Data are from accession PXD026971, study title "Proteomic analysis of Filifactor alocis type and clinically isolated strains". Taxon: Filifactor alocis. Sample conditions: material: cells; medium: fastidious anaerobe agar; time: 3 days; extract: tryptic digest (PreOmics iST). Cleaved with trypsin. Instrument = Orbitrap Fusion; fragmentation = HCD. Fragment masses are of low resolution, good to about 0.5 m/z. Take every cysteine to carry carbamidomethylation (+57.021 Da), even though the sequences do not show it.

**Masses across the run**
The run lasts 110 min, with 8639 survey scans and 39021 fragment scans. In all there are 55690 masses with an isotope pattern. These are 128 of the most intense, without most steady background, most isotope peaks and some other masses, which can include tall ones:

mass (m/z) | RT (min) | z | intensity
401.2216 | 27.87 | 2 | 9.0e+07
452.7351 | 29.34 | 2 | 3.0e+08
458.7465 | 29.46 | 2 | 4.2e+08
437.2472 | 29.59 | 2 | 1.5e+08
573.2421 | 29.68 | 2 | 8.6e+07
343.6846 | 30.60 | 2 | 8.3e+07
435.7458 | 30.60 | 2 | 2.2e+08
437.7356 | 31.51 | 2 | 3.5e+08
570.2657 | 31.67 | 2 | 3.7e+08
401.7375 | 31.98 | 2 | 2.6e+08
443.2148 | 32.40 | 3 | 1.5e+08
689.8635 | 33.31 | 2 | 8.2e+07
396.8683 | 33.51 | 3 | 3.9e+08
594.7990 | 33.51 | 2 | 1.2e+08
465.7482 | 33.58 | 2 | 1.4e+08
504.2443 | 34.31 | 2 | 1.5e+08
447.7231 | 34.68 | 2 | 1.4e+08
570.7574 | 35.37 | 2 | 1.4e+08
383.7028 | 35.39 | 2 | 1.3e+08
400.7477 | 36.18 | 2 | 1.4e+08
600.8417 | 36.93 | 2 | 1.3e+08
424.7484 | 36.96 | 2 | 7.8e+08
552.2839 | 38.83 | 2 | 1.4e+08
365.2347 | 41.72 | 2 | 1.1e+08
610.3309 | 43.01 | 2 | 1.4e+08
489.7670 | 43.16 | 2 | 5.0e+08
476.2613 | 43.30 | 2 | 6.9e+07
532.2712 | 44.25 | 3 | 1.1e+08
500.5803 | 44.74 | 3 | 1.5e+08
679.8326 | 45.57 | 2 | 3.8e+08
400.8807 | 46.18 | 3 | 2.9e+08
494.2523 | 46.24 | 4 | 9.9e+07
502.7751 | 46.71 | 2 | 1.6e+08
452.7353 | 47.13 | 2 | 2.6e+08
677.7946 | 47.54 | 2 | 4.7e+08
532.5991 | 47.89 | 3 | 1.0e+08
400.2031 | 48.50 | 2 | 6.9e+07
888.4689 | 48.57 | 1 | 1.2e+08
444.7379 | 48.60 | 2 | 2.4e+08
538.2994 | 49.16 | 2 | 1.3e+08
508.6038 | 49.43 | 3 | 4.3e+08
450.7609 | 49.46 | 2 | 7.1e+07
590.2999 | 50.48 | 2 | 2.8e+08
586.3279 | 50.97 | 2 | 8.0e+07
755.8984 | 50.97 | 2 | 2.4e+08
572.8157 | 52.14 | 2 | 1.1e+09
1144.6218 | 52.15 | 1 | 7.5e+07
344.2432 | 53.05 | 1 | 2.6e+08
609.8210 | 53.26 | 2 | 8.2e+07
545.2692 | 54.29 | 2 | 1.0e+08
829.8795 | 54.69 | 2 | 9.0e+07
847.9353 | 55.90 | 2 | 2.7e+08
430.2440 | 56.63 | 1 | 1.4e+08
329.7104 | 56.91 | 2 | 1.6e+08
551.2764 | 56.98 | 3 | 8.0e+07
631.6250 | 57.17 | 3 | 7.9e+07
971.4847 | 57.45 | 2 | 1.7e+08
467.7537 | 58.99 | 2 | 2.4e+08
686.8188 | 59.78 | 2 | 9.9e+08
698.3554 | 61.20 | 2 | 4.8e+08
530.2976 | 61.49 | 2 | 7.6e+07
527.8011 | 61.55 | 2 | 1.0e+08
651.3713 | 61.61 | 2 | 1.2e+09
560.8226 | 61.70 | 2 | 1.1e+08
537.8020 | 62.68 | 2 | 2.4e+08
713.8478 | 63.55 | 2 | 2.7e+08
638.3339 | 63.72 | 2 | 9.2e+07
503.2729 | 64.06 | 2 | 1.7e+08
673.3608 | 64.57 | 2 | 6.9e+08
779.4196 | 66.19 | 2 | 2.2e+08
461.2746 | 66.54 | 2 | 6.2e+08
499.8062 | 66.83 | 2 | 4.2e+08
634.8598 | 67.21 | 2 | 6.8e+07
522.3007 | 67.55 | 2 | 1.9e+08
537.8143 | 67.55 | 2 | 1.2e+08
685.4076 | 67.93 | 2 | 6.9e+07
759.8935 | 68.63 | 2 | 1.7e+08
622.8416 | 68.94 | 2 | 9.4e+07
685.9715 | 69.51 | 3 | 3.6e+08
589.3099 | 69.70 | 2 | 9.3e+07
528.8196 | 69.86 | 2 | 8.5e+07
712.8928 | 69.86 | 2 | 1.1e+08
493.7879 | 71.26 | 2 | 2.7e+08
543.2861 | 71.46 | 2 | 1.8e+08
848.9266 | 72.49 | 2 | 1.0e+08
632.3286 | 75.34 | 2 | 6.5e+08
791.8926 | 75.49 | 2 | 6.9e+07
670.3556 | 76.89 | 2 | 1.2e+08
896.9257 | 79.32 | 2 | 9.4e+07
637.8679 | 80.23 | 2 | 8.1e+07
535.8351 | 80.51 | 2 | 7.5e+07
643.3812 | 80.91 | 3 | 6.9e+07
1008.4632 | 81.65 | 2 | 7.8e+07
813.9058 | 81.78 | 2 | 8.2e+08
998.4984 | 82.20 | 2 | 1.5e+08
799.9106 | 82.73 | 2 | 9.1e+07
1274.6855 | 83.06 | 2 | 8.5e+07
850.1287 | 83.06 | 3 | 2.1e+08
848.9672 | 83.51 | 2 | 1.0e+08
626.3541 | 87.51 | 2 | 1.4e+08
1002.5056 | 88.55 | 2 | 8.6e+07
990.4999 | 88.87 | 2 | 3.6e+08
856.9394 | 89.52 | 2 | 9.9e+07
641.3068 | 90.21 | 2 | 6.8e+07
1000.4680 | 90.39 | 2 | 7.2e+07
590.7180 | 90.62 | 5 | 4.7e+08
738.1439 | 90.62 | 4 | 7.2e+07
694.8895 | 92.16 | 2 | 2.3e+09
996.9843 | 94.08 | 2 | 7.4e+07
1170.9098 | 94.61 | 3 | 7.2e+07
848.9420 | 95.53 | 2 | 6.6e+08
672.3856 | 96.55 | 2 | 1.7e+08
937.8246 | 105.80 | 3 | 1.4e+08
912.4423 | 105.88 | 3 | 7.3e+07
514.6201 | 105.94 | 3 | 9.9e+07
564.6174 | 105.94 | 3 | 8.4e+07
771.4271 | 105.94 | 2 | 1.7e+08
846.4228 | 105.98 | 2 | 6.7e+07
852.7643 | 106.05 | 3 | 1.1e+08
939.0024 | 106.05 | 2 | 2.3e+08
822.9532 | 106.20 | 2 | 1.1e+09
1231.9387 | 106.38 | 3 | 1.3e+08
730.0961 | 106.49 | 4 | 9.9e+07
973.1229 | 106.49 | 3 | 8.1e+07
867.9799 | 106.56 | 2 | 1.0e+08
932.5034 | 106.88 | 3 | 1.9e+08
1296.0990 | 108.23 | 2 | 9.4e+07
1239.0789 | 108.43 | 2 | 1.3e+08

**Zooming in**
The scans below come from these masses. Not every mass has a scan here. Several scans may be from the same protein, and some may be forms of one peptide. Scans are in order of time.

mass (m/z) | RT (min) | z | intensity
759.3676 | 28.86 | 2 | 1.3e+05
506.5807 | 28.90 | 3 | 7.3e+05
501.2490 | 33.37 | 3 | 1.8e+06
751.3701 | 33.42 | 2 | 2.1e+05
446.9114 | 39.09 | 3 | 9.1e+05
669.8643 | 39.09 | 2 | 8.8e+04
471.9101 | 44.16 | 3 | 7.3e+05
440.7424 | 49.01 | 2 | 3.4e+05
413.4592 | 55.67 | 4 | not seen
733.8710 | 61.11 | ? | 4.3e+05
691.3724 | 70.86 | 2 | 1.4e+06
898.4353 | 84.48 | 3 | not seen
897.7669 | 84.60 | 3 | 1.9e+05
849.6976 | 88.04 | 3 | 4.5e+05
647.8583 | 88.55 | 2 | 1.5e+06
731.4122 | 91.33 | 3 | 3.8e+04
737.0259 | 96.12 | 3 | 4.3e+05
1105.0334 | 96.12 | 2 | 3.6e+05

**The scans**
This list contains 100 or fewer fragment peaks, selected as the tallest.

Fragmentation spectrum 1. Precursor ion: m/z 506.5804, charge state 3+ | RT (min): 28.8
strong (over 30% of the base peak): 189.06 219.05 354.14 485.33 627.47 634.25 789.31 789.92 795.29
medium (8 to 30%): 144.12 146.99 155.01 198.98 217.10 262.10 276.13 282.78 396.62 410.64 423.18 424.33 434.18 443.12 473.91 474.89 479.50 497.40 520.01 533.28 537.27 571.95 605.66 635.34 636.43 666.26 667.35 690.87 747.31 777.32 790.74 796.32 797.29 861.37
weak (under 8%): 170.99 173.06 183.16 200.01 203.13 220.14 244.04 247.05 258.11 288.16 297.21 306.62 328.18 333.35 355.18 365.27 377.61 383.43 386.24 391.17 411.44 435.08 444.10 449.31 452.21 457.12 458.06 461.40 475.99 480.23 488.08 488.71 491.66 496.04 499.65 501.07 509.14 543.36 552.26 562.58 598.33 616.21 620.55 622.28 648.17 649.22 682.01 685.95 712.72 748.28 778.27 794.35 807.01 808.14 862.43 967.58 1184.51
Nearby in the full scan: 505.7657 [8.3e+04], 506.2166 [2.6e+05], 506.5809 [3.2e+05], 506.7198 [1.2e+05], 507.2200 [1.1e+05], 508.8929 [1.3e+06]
ID: M[Oxidation]VEGSHNITVTADK (confidence 99%)
Protein: DJ-1 family protein (HMPREF0389_00673, D6GPQ0)
Assigned peaks:
m/z 146.99: y1
m/z 262.10: y2
m/z 434.18: y4
m/z 533.28: y5
m/z 634.25: y6
m/z 747.31: y7
m/z 861.37: y8
m/z 499.65: y9^2+
m/z 571.95: y11^2+
m/z 636.43: y12^2+
m/z 247.05: b2
m/z 520.01: b5
m/z 386.24: b7^2+
m/z 443.12: b8^2+
m/z 244.04: y2-H2O
m/z 616.21: y6-H2O
m/z 627.47: y12-H2O^2+
m/z 219.05: a2
m/z 435.08: y4 isotope
m/z 635.34: y6 isotope
m/z 748.28: y7 isotope
m/z 862.43: y8 isotope

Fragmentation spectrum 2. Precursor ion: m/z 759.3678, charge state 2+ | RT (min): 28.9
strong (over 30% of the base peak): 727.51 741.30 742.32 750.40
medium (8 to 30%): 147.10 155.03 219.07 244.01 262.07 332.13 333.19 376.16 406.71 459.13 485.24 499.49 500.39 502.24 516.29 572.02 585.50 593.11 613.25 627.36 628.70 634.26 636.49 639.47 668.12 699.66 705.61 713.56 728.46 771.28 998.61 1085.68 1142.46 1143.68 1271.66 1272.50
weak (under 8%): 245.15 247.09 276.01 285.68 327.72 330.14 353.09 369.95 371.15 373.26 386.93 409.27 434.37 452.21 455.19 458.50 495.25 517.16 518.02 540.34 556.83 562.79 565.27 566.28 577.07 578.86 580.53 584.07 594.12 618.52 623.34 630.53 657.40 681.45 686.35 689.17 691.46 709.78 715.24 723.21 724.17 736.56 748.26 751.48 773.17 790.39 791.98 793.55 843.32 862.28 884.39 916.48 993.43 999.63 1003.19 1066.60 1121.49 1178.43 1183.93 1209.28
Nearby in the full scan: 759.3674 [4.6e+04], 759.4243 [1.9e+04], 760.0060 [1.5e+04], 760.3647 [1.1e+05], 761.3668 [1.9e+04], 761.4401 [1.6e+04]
Same neutral mass as scan 1, at another charge and at about the same time. Recurring here: scan 1's b2, y1, y2, y6, y11^2+ and y12^2+.
ID: M[Oxidation]VEGSHNITVTADK (confidence 99%)
Protein: DJ-1 family protein (HMPREF0389_00673, D6GPQ0)
Assigned peaks:
m/z 147.10: y1
m/z 262.07: y2
m/z 333.19: y3
m/z 634.26: y6
m/z 998.61: y9
m/z 1085.68: y10
m/z 1142.46: y11
m/z 572.02: y11^2+
m/z 1271.66: y12
m/z 636.49: y12^2+
m/z 247.09: b2
m/z 376.16: b3
m/z 657.40: b6
m/z 771.28: b7
m/z 884.39: b8
m/z 244.01: y2-H2O
m/z 516.29: y5-NH3
m/z 502.24: b5-H2O
m/z 1066.60: b10-H2O
m/z 219.07: a2
m/z 750.40: precursor-H2O^2+
m/z 999.63: y9 isotope
m/z 1272.50: y12 isotope

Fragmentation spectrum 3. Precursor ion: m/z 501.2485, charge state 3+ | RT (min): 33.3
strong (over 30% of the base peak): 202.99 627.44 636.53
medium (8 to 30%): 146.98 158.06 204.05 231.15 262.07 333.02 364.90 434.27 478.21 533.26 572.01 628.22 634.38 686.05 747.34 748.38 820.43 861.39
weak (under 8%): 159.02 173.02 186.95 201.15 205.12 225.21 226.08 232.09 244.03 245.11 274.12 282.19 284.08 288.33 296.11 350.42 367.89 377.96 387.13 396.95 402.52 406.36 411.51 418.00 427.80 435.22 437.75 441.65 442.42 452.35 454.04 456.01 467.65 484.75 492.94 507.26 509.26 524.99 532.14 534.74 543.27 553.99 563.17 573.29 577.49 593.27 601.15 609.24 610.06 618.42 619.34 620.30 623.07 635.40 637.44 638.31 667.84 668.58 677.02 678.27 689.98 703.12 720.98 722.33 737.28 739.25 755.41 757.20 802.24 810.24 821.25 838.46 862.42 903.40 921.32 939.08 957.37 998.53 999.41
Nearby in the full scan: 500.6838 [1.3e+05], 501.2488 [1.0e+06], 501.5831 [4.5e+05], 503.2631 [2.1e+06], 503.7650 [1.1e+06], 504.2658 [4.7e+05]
Compared with scan 1, the neutral mass is about 16.00 Da lighter. Recurring here: that scan's y2, y4, y5, y6, y7, y8, y11^2+ and y12^2+. Shifted by that mass: that scan's b2 to 231.15.
ID: MVEGSHNITVTADK (confidence 99%)
Protein: DJ-1 family protein (HMPREF0389_00673, D6GPQ0)
Assigned peaks:
m/z 146.98: y1
m/z 262.07: y2
m/z 333.02: y3
m/z 434.27: y4
m/z 533.26: y5
m/z 634.38: y6
m/z 747.34: y7
m/z 861.39: y8
m/z 998.53: y9
m/z 572.01: y11^2+
m/z 636.53: y12^2+
m/z 686.05: y13^2+
m/z 231.15: b2
m/z 627.44: y12-H2O^2+
m/z 202.99: a2
m/z 435.22: y4 isotope
m/z 635.40: y6 isotope
m/z 862.42: y8 isotope
m/z 999.41: y9 isotope

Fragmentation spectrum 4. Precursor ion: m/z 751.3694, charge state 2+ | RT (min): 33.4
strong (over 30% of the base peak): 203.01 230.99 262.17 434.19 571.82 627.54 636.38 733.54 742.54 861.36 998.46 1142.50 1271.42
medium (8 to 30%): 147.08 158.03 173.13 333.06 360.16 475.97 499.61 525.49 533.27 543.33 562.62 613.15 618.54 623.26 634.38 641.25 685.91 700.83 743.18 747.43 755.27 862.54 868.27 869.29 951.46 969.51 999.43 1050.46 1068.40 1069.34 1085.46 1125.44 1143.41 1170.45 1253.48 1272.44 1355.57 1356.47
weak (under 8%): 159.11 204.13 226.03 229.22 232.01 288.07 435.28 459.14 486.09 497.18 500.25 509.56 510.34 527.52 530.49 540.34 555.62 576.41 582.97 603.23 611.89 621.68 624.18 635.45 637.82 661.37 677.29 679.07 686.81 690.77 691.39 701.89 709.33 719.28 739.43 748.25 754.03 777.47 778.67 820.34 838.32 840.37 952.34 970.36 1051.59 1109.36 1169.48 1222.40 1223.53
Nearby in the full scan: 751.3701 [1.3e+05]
The same neutral mass as scan 3, at another charge and at about the same time. Shared peaks include that scan's y5, y6, y7, y8, y9, y11^2+, y12^2+ and y13^2+.
ID: MVEGSHNITVTADK (confidence 99%)
Protein: DJ-1 family protein (HMPREF0389_00673, D6GPQ0)
Assigned peaks:
m/z 147.08: y1
m/z 262.17: y2
m/z 333.06: y3
m/z 434.19: y4
m/z 533.27: y5
m/z 634.38: y6
m/z 747.43: y7
m/z 861.36: y8
m/z 998.46: y9
m/z 499.61: y9^2+
m/z 1085.46: y10
m/z 543.33: y10^2+
m/z 1142.50: y11
m/z 571.82: y11^2+
m/z 1271.42: y12
m/z 636.38: y12^2+
m/z 685.91: y13^2+
m/z 230.99: b2
m/z 360.16: b3
m/z 641.25: b6
m/z 755.27: b7
m/z 868.27: b8
m/z 969.51: b9
m/z 1068.40: b10
m/z 1169.48: b11
m/z 1355.57: b13
m/z 1125.44: y11-NH3
m/z 1253.48: y12-H2O
m/z 486.09: b5-H2O
m/z 623.26: b6-H2O
m/z 951.46: b9-H2O
m/z 1050.46: b10-H2O
m/z 1223.53: b12-NH3
m/z 203.01: a2
m/z 613.15: a6
m/z 840.37: a8
m/z 742.54: precursor-H2O^2+
m/z 435.28: y4 isotope
m/z 635.45: y6 isotope
m/z 748.25: y7 isotope
m/z 862.54: y8 isotope
m/z 970.36: b9 isotope
m/z 999.43: y9 isotope
m/z 1051.59: b10-H2O isotope
m/z 1069.34: b10 isotope
m/z 1143.41: y11 isotope
m/z 1272.44: y12 isotope

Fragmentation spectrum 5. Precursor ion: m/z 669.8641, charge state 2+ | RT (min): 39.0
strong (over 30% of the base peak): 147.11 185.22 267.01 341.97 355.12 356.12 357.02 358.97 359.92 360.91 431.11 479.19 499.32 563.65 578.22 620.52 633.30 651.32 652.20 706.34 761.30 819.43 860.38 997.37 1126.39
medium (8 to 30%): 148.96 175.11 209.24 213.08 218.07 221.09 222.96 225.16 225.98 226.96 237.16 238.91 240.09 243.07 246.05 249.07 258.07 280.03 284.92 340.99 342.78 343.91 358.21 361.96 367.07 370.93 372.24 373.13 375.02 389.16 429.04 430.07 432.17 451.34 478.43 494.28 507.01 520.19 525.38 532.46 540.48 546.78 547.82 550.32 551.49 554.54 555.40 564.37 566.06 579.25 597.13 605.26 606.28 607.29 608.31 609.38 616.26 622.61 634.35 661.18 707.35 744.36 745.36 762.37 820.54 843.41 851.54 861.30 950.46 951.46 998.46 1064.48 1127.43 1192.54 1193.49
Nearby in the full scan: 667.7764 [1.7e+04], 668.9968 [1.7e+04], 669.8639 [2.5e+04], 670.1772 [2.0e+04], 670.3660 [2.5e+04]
ID: VIEHVQLMNQK (confidence 99%)
Protein: DJ-1 family protein (HMPREF0389_00673, D6GPQ0)
Assigned peaks:
m/z 147.11: y1
m/z 389.16: y3
m/z 520.19: y4
m/z 633.30: y5
m/z 761.30: y6
m/z 860.38: y7
m/z 431.11: y7^2+
m/z 997.37: y8
m/z 499.32: y8^2+
m/z 1126.39: y9
m/z 563.65: y9^2+
m/z 620.52: y10^2+
m/z 213.08: b2
m/z 341.97: b3
m/z 479.19: b4
m/z 578.22: b5
m/z 706.34: b6
m/z 819.43: b7
m/z 950.46: b8
m/z 1064.48: b9
m/z 1192.54: b10
m/z 258.07: y2-NH3
m/z 616.26: y5-NH3
m/z 185.22: a2
m/z 579.25: b5 isotope
m/z 634.35: y5 isotope
m/z 707.35: b6 isotope
m/z 762.37: y6 isotope
m/z 820.54: b7 isotope
m/z 861.30: y7 isotope
m/z 951.46: b8 isotope
m/z 998.46: y8 isotope
m/z 1127.43: y9 isotope

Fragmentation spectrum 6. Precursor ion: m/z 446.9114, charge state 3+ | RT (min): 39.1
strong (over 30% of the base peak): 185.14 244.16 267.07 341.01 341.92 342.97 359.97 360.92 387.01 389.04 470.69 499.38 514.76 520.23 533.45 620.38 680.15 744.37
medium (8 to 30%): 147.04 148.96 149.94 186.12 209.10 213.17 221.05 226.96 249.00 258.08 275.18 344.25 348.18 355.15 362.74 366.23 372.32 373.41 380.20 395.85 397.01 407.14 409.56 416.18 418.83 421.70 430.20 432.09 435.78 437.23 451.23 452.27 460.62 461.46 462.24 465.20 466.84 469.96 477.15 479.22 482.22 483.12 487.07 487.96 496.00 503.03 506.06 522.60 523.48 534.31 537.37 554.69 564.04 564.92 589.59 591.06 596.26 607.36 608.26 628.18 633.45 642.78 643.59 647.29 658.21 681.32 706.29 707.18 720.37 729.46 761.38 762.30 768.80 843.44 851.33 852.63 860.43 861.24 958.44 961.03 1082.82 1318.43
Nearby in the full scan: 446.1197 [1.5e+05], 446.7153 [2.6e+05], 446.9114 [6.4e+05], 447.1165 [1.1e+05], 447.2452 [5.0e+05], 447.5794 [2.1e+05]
The same neutral mass as scan 5, in a different charge state and at about the same time. Shared peaks include scan 5's y1, y3, y4, y6, y7, y8^2+, y9^2+ and y10^2+.
ID: VIEHVQLMNQK (confidence 99%)
Protein: DJ-1 family protein (HMPREF0389_00673, D6GPQ0)
Assigned peaks:
m/z 147.04: y1
m/z 275.18: y2
m/z 389.04: y3
m/z 520.23: y4
m/z 761.38: y6
m/z 860.43: y7
m/z 499.38: y8^2+
m/z 564.04: y9^2+
m/z 620.38: y10^2+
m/z 213.17: b2
m/z 479.22: b4
m/z 706.29: b6
m/z 258.08: y2-NH3
m/z 466.84: b8-H2O^2+
m/z 185.14: a2
m/z 451.23: a4
m/z 762.30: y6 isotope
m/z 861.24: y7 isotope

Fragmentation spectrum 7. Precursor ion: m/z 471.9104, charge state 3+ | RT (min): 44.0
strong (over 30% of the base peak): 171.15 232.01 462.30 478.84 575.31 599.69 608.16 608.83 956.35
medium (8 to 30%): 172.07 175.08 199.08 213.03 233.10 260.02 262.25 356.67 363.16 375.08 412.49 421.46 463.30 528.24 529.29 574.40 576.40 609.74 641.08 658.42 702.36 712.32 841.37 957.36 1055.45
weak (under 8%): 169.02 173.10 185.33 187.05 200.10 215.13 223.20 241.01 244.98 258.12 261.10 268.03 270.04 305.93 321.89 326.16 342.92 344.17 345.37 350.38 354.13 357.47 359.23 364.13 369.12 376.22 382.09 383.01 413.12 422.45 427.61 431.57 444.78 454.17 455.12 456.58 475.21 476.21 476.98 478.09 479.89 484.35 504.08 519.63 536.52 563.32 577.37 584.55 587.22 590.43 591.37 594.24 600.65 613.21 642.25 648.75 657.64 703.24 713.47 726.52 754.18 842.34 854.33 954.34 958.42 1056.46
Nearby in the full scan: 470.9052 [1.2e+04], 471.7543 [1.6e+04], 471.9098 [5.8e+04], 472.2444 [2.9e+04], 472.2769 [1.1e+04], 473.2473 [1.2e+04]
ID: VVCVDEHIVTSR (confidence 99%)
Protein: DJ-1 family protein (HMPREF0389_00673, D6GPQ0)
Assigned peaks:
m/z 175.08: y1
m/z 363.16: y3
m/z 462.30: y4
m/z 575.31: y5
m/z 712.32: y6
m/z 356.67: y6^2+
m/z 841.37: y7
m/z 421.46: y7^2+
m/z 956.35: y8
m/z 478.84: y8^2+
m/z 1055.45: y9
m/z 528.24: y9^2+
m/z 608.16: y10^2+
m/z 199.08: b2
m/z 702.36: b6
m/z 171.15: a2
m/z 463.30: y4 isotope
m/z 576.40: y5 isotope
m/z 703.24: b6 isotope
m/z 713.47: y6 isotope
m/z 842.34: y7 isotope
m/z 957.36: y8 isotope
m/z 1056.46: y9 isotope

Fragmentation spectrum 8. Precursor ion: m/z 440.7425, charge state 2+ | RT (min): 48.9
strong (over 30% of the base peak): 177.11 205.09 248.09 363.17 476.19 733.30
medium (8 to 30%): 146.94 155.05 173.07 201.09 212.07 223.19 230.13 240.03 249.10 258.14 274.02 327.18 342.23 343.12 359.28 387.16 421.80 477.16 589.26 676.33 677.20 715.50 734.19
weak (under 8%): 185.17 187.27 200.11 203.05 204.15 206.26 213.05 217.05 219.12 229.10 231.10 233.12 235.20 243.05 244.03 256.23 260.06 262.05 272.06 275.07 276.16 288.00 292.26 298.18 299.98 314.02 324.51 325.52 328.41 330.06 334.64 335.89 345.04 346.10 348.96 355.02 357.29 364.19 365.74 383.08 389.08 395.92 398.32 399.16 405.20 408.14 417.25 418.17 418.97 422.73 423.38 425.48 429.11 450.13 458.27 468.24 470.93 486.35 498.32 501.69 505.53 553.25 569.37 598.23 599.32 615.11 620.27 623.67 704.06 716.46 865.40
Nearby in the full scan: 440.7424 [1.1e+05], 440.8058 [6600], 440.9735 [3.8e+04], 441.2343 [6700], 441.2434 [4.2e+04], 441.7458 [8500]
ID: FGSIIDTK (confidence 99%)
Protein: DUF2004 domain-containing protein (HMPREF0389_01518, D6GTS9)
Assigned peaks:
m/z 146.94: y1
m/z 248.09: y2
m/z 363.17: y3
m/z 476.19: y4
m/z 589.26: y5
m/z 676.33: y6
m/z 733.30: y7
m/z 205.09: b2
m/z 405.20: b4
m/z 346.10: y3-NH3
m/z 274.02: b3-H2O
m/z 387.16: b4-H2O
m/z 177.11: a2
m/z 364.19: y3 isotope
m/z 477.16: y4 isotope
m/z 677.20: y6 isotope
m/z 734.19: y7 isotope

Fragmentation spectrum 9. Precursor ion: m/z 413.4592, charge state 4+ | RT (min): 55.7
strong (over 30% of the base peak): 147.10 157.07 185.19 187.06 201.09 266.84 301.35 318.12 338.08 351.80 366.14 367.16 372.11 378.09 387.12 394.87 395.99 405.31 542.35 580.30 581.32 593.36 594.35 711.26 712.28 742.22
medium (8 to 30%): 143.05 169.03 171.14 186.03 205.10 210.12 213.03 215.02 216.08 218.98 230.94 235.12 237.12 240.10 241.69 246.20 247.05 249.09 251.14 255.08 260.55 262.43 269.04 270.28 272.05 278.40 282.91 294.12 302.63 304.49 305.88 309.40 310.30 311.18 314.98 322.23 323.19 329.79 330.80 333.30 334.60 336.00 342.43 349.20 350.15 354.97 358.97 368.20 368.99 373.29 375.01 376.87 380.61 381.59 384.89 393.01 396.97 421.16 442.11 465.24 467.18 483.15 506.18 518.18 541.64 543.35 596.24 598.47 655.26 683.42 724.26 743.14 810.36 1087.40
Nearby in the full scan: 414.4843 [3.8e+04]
ID: VDIHVDMVSIHEEK (confidence 99%)
Protein: DJ-1 family protein (HMPREF0389_00673, D6GPQ0)
Assigned peaks:
m/z 147.10: y1
m/z 405.31: y3
m/z 542.35: y4
m/z 655.26: y5
m/z 742.22: y6
m/z 1087.40: y9
m/z 215.02: b2
m/z 465.24: b4
m/z 282.91: b5^2+
m/z 810.36: b7
m/z 187.06: a2
m/z 543.35: y4 isotope
m/z 743.14: y6 isotope

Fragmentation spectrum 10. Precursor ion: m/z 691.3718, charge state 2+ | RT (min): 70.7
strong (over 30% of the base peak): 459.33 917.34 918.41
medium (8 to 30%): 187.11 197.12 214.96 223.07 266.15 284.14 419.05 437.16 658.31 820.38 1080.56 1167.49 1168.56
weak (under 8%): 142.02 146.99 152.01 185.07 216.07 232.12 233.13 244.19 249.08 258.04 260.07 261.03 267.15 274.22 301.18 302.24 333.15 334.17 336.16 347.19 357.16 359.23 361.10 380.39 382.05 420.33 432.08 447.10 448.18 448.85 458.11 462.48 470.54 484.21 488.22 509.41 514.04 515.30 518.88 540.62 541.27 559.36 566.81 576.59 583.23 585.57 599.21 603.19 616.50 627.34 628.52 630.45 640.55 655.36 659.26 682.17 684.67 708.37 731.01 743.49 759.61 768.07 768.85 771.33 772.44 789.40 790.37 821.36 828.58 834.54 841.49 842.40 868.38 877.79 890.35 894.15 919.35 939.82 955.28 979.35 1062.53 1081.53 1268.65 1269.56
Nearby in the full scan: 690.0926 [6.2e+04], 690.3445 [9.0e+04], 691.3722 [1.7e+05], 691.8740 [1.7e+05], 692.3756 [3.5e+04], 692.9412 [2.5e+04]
ID: ITSYPGFQEVLK (confidence 99%)
Protein: DJ-1 family protein (HMPREF0389_00673, D6GPQ0)
Assigned peaks:
m/z 146.99: y1
m/z 260.07: y2
m/z 359.23: y3
m/z 488.22: y4
m/z 820.38: y7
m/z 917.34: y8
m/z 459.33: y8^2+
m/z 1080.56: y9
m/z 1167.49: y10
m/z 1268.65: y11
m/z 214.96: b2
m/z 599.21: y5-NH3
m/z 1062.53: y9-H2O
m/z 197.12: b2-H2O
m/z 284.14: b3-H2O
m/z 447.10: b4-H2O
m/z 187.11: a2
m/z 274.22: a3
m/z 437.16: a4
m/z 821.36: y7 isotope
m/z 918.41: y8 isotope
m/z 1081.53: y9 isotope
m/z 1168.56: y10 isotope
m/z 1269.56: y11 isotope

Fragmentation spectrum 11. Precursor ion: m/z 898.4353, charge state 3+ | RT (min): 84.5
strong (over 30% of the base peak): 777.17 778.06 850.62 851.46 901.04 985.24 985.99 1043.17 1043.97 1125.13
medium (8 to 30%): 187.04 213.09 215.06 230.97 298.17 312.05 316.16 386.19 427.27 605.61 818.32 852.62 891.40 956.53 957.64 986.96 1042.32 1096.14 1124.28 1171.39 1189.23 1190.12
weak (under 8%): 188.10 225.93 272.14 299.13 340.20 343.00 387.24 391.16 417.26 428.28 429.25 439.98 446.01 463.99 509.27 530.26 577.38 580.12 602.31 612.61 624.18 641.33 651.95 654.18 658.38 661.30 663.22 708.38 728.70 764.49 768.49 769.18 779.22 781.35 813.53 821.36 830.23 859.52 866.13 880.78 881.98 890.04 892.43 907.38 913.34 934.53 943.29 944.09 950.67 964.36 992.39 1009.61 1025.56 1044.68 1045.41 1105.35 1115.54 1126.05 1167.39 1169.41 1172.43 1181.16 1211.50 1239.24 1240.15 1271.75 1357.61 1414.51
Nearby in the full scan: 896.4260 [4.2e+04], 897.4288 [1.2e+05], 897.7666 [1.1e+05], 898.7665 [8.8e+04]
ID: DVTEYDGIVFPGGMPGATNLRDNPR isolated at M+2 (confidence 45%); DVTEYDGIVFPGGMPGATNLRDN[Deamidated]PR isolated at M+1 (confidence 35%); DVTEYDGIVFPGGMPGATN[Deamidated]LRDNPR isolated at M+1 (confidence 15%)
Protein: DJ-1 family protein (HMPREF0389_00673, D6GPQ0)
Assigned peaks for the first candidate:
m/z 272.14: y2
m/z 386.19: y3
m/z 777.17: y15^2+
m/z 850.62: y16^2+
m/z 956.53: y18^2+
m/z 985.24: y19^2+
m/z 1042.32: y20^2+
m/z 1124.28: y21^2+
m/z 1239.24: y23^2+
m/z 215.06: b2
m/z 316.16: b3
m/z 992.39: b9
m/z 818.32: b16^2+
m/z 1096.14: b21^2+
m/z 298.17: b3-H2O
m/z 187.04: a2

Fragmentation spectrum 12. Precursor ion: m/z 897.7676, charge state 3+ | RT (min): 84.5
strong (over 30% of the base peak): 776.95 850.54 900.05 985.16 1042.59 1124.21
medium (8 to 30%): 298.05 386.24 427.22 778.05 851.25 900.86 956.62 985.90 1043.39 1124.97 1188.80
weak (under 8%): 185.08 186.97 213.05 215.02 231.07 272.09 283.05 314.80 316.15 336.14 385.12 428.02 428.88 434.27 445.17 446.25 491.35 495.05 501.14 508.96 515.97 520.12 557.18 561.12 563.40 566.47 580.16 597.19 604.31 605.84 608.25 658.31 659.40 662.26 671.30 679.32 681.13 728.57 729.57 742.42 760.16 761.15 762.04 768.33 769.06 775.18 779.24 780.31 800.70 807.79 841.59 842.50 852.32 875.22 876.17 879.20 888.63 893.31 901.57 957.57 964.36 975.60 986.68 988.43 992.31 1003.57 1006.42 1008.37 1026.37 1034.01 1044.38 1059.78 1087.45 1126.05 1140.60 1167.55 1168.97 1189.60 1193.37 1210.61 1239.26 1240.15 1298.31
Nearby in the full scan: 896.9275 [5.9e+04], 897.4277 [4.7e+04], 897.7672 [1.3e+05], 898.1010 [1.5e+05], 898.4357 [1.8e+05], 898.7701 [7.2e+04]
ID: DVTEYDGIVFPGGMPGATNLRDNPR (confidence 99%)
Protein: DJ-1 family protein (HMPREF0389_00673, D6GPQ0)
Assigned peaks:
m/z 272.09: y2
m/z 386.24: y3
m/z 501.14: y4
m/z 671.30: y12^2+
m/z 728.57: y14^2+
m/z 776.95: y15^2+
m/z 850.54: y16^2+
m/z 900.05: y17^2+
m/z 956.62: y18^2+
m/z 985.16: y19^2+
m/z 1042.59: y20^2+
m/z 1124.21: y21^2+
m/z 1188.80: y22^2+
m/z 1239.26: y23^2+
m/z 215.02: b2
m/z 316.15: b3
m/z 445.17: b4
m/z 608.25: b5
m/z 780.31: b7
m/z 893.31: b8
m/z 992.31: b9
m/z 298.05: b3-H2O
m/z 427.22: b4-H2O
m/z 428.02: b4-H2O isotope
m/z 446.25: b4 isotope

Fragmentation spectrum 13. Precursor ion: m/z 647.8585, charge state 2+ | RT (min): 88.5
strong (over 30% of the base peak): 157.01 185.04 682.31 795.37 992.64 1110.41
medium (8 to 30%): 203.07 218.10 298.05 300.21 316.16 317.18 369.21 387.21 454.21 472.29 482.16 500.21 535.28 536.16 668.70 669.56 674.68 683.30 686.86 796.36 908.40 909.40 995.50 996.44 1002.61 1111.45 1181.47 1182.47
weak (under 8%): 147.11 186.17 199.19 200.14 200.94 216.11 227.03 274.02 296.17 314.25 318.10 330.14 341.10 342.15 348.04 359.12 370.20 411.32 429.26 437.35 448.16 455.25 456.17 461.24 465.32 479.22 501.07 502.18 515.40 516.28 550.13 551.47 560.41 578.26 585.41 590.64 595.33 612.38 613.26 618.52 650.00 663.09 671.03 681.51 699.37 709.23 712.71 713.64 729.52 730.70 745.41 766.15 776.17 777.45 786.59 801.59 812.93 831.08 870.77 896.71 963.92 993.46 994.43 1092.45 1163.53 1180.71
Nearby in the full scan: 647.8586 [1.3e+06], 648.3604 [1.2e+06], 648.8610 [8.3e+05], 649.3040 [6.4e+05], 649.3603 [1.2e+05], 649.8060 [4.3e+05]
ID: LADSILFSMVAK (confidence 99%)
Protein: DJ-1 family protein (HMPREF0389_00673, D6GPQ0)
Assigned peaks:
m/z 147.11: y1
m/z 218.10: y2
m/z 317.18: y3
m/z 448.16: y4
m/z 535.28: y5
m/z 682.31: y6
m/z 795.37: y7
m/z 908.40: y8
m/z 995.50: y9
m/z 1110.41: y10
m/z 1181.47: y11
m/z 185.04: b2
m/z 387.21: b4
m/z 500.21: b5
m/z 613.26: b6
m/z 777.45: y7-H2O
m/z 1092.45: y10-H2O
m/z 1163.53: y11-H2O
m/z 369.21: b4-H2O
m/z 482.16: b5-H2O
m/z 595.33: b6-H2O
m/z 157.01: a2
m/z 359.12: a4
m/z 472.29: a5
m/z 300.21: b3 or y3-NH3
m/z 370.20: b4-H2O isotope
m/z 501.07: b5 isotope
m/z 536.16: y5 isotope
m/z 683.30: y6 isotope
m/z 796.36: y7 isotope
m/z 909.40: y8 isotope
m/z 996.44: y9 isotope
m/z 1111.45: y10 isotope
m/z 1182.47: y11 isotope

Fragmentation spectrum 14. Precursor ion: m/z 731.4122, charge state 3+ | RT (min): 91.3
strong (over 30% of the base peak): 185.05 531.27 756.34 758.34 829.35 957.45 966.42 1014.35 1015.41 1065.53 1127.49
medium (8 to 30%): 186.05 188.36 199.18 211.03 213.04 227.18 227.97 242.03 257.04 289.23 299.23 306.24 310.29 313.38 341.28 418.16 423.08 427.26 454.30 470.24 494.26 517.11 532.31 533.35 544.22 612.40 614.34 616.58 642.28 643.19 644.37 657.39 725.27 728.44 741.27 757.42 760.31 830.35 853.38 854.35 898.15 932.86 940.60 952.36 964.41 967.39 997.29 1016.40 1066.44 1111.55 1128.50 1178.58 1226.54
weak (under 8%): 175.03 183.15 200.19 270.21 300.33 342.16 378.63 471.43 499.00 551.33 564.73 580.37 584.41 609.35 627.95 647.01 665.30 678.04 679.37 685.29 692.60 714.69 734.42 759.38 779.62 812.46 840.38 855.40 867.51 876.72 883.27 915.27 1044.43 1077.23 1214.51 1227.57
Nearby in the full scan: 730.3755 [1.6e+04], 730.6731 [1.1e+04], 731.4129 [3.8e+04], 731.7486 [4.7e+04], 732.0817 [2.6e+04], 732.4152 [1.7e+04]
ID: VIGAICAAPIVLGQANIIENR (confidence 99%)
Protein: DJ-1 family protein (HMPREF0389_00673, D6GPQ0)
Assigned peaks:
m/z 175.03: y1
m/z 289.23: y2
m/z 418.16: y3
m/z 531.27: y4
m/z 644.37: y5
m/z 758.34: y6
m/z 829.35: y7
m/z 957.45: y8
m/z 1014.35: y9
m/z 1127.49: y10
m/z 1226.54: y11
m/z 213.04: b2
m/z 270.21: b3
m/z 341.28: b4
m/z 454.30: b5
m/z 685.29: b7
m/z 756.34: b8
m/z 853.38: b9
m/z 966.42: b10
m/z 1065.53: b11
m/z 533.35: b11^2+
m/z 1178.58: b12
m/z 609.35: b13-H2O^2+
m/z 185.05: a2
m/z 242.03: a3
m/z 614.34: b6 or y11^2+
m/z 532.31: y4 isotope
m/z 757.42: b8 isotope
m/z 759.38: y6 isotope
m/z 830.35: y7 isotope
m/z 854.35: b9 isotope
m/z 967.39: b10 isotope
m/z 1015.41: y9 isotope
m/z 1066.44: b11 isotope
m/z 1128.50: y10 isotope
m/z 1227.57: y11 isotope

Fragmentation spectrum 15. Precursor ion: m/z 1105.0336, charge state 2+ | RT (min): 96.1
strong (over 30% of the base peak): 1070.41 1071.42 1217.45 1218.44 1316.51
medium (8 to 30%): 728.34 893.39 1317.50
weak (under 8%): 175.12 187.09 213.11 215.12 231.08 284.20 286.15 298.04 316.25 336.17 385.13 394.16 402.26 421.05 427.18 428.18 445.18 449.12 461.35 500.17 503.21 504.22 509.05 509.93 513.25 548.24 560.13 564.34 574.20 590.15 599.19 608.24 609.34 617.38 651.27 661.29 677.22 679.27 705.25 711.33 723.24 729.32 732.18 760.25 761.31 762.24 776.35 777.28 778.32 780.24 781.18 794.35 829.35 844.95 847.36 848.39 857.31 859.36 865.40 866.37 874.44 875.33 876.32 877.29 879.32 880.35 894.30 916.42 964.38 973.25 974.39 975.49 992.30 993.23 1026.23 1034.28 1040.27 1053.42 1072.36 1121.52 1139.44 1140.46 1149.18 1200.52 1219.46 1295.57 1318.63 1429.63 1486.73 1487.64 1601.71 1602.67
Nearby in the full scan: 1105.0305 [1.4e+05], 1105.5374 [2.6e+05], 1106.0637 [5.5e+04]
Compared with scan 12, the neutral mass is about 482.23 Da lighter. Recurring here: that scan's b2, b4, b5, b7, b8 and b9.
ID: DVTEYDGIVFPGGMPGATNLR (confidence 99%)
Protein: DJ-1 family protein (HMPREF0389_00673, D6GPQ0)
Assigned peaks:
m/z 503.21: y4
m/z 728.34: y7
m/z 859.36: y8
m/z 916.42: y9
m/z 1070.41: y11
m/z 1217.45: y12
m/z 1316.51: y13
m/z 1429.63: y14
m/z 1486.73: y15
m/z 1601.71: y16
m/z 215.12: b2
m/z 445.18: b4
m/z 608.24: b5
m/z 723.24: b6
m/z 780.24: b7
m/z 893.39: b8
m/z 992.30: b9
m/z 1139.44: b10
m/z 385.13: y3-NH3
m/z 1053.42: y11-NH3
m/z 1200.52: y12-NH3
m/z 298.04: b3-H2O
m/z 427.18: b4-H2O
m/z 762.24: b7-H2O
m/z 875.33: b8-H2O
m/z 974.39: b9-H2O
m/z 187.09: a2
m/z 865.40: a8
m/z 428.18: b4-H2O isotope
m/z 729.32: y7 isotope
m/z 781.18: b7 isotope
m/z 876.32: b8-H2O isotope
m/z 894.30: b8 isotope
m/z 975.49: b9-H2O isotope
m/z 993.23: b9 isotope
m/z 1071.42: y11 isotope
m/z 1218.44: y12 isotope
m/z 1317.50: y13 isotope
m/z 1487.64: y15 isotope
m/z 1602.67: y16 isotope

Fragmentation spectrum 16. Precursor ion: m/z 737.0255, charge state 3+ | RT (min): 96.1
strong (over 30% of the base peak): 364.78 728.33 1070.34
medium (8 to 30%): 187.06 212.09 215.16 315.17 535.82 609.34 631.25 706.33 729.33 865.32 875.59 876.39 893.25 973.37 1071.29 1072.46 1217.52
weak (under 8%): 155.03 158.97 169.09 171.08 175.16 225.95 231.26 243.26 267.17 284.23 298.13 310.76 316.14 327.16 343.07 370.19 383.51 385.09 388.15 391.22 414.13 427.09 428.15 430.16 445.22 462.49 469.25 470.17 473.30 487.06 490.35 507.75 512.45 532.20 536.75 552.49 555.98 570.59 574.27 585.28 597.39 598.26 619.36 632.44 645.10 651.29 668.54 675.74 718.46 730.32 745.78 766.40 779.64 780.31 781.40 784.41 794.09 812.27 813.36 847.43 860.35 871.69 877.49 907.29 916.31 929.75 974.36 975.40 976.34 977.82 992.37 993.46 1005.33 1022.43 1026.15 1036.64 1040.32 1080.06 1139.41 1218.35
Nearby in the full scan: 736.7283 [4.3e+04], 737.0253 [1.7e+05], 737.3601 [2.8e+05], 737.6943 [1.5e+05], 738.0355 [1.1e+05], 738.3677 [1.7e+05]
The same neutral mass as scan 15, in a different charge state and at about the same time. The peaks in common include scan 15's b7, b8, b9, b10, y7, y9, y11 and y12.
ID: DVTEYDGIVFPGGMPGATNLR (confidence 99%)
Protein: DJ-1 family protein (HMPREF0389_00673, D6GPQ0)
Assigned peaks:
m/z 574.27: y5
m/z 631.25: y6
m/z 728.33: y7
m/z 364.78: y7^2+
m/z 916.31: y9
m/z 973.37: y10
m/z 1070.34: y11
m/z 535.82: y11^2+
m/z 1217.52: y12
m/z 609.34: y12^2+
m/z 215.16: b2
m/z 780.31: b7
m/z 893.25: b8
m/z 992.37: b9
m/z 1139.41: b10
m/z 385.09: y3-NH3
m/z 706.33: y14-H2O^2+
m/z 427.09: b4-H2O
m/z 187.06: a2
m/z 865.32: a8
m/z 632.44: y6 isotope
m/z 729.33: y7 isotope
m/z 993.46: b9 isotope
m/z 1071.29: y11 isotope
m/z 1218.35: y12 isotope

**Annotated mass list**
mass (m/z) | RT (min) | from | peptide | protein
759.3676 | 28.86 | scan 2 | M[Oxidation]VEGSHNITVTADK | DJ-1 family protein (D6GPQ0)
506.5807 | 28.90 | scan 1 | M[Oxidation]VEGSHNITVTADK | DJ-1 family protein (D6GPQ0)
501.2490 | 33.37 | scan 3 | MVEGSHNITVTADK | DJ-1 family protein (D6GPQ0)
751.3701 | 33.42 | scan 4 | MVEGSHNITVTADK | DJ-1 family protein (D6GPQ0)
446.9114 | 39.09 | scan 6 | VIEHVQLMNQK | DJ-1 family protein (D6GPQ0)
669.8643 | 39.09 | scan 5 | VIEHVQLMNQK | DJ-1 family protein (D6GPQ0)
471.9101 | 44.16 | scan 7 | VVCVDEHIVTSR | DJ-1 family protein (D6GPQ0)
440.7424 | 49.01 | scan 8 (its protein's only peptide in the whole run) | FGSIIDTK | DUF2004 domain-containing protein (D6GTS9) (rests on one peptide)
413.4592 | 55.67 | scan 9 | VDIHVDMVSIHEEK | DJ-1 family protein (D6GPQ0)
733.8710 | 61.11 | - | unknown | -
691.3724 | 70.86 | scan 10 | ITSYPGFQEVLK | DJ-1 family protein (D6GPQ0)
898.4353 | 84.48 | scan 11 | DVTEYDGIVFPGGMPGATNLRDNPR isolated at M+2 (uncertain) | DJ-1 family protein (D6GPQ0)
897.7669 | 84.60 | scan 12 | DVTEYDGIVFPGGMPGATNLRDNPR | DJ-1 family protein (D6GPQ0)
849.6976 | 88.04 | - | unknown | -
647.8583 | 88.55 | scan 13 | LADSILFSMVAK | DJ-1 family protein (D6GPQ0)
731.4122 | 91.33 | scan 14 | VIGAICAAPIVLGQANIIENR | DJ-1 family protein (D6GPQ0)
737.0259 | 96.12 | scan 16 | DVTEYDGIVFPGGMPGATNLR | DJ-1 family protein (D6GPQ0)
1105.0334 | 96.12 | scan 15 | DVTEYDGIVFPGGMPGATNLR | DJ-1 family protein (D6GPQ0)

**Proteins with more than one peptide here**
- Scans 1, 2, 3, 4, 5, 6, 7, 9, 10, 11, 12, 13, 14, 15 and 16: 9 peptides of DJ-1 family protein (HMPREF0389_00673, D6GPQ0). These scans cover residues 27-54, 61-96, 99-119, 121-132, 140-151 and 176-187 of its 189 residues.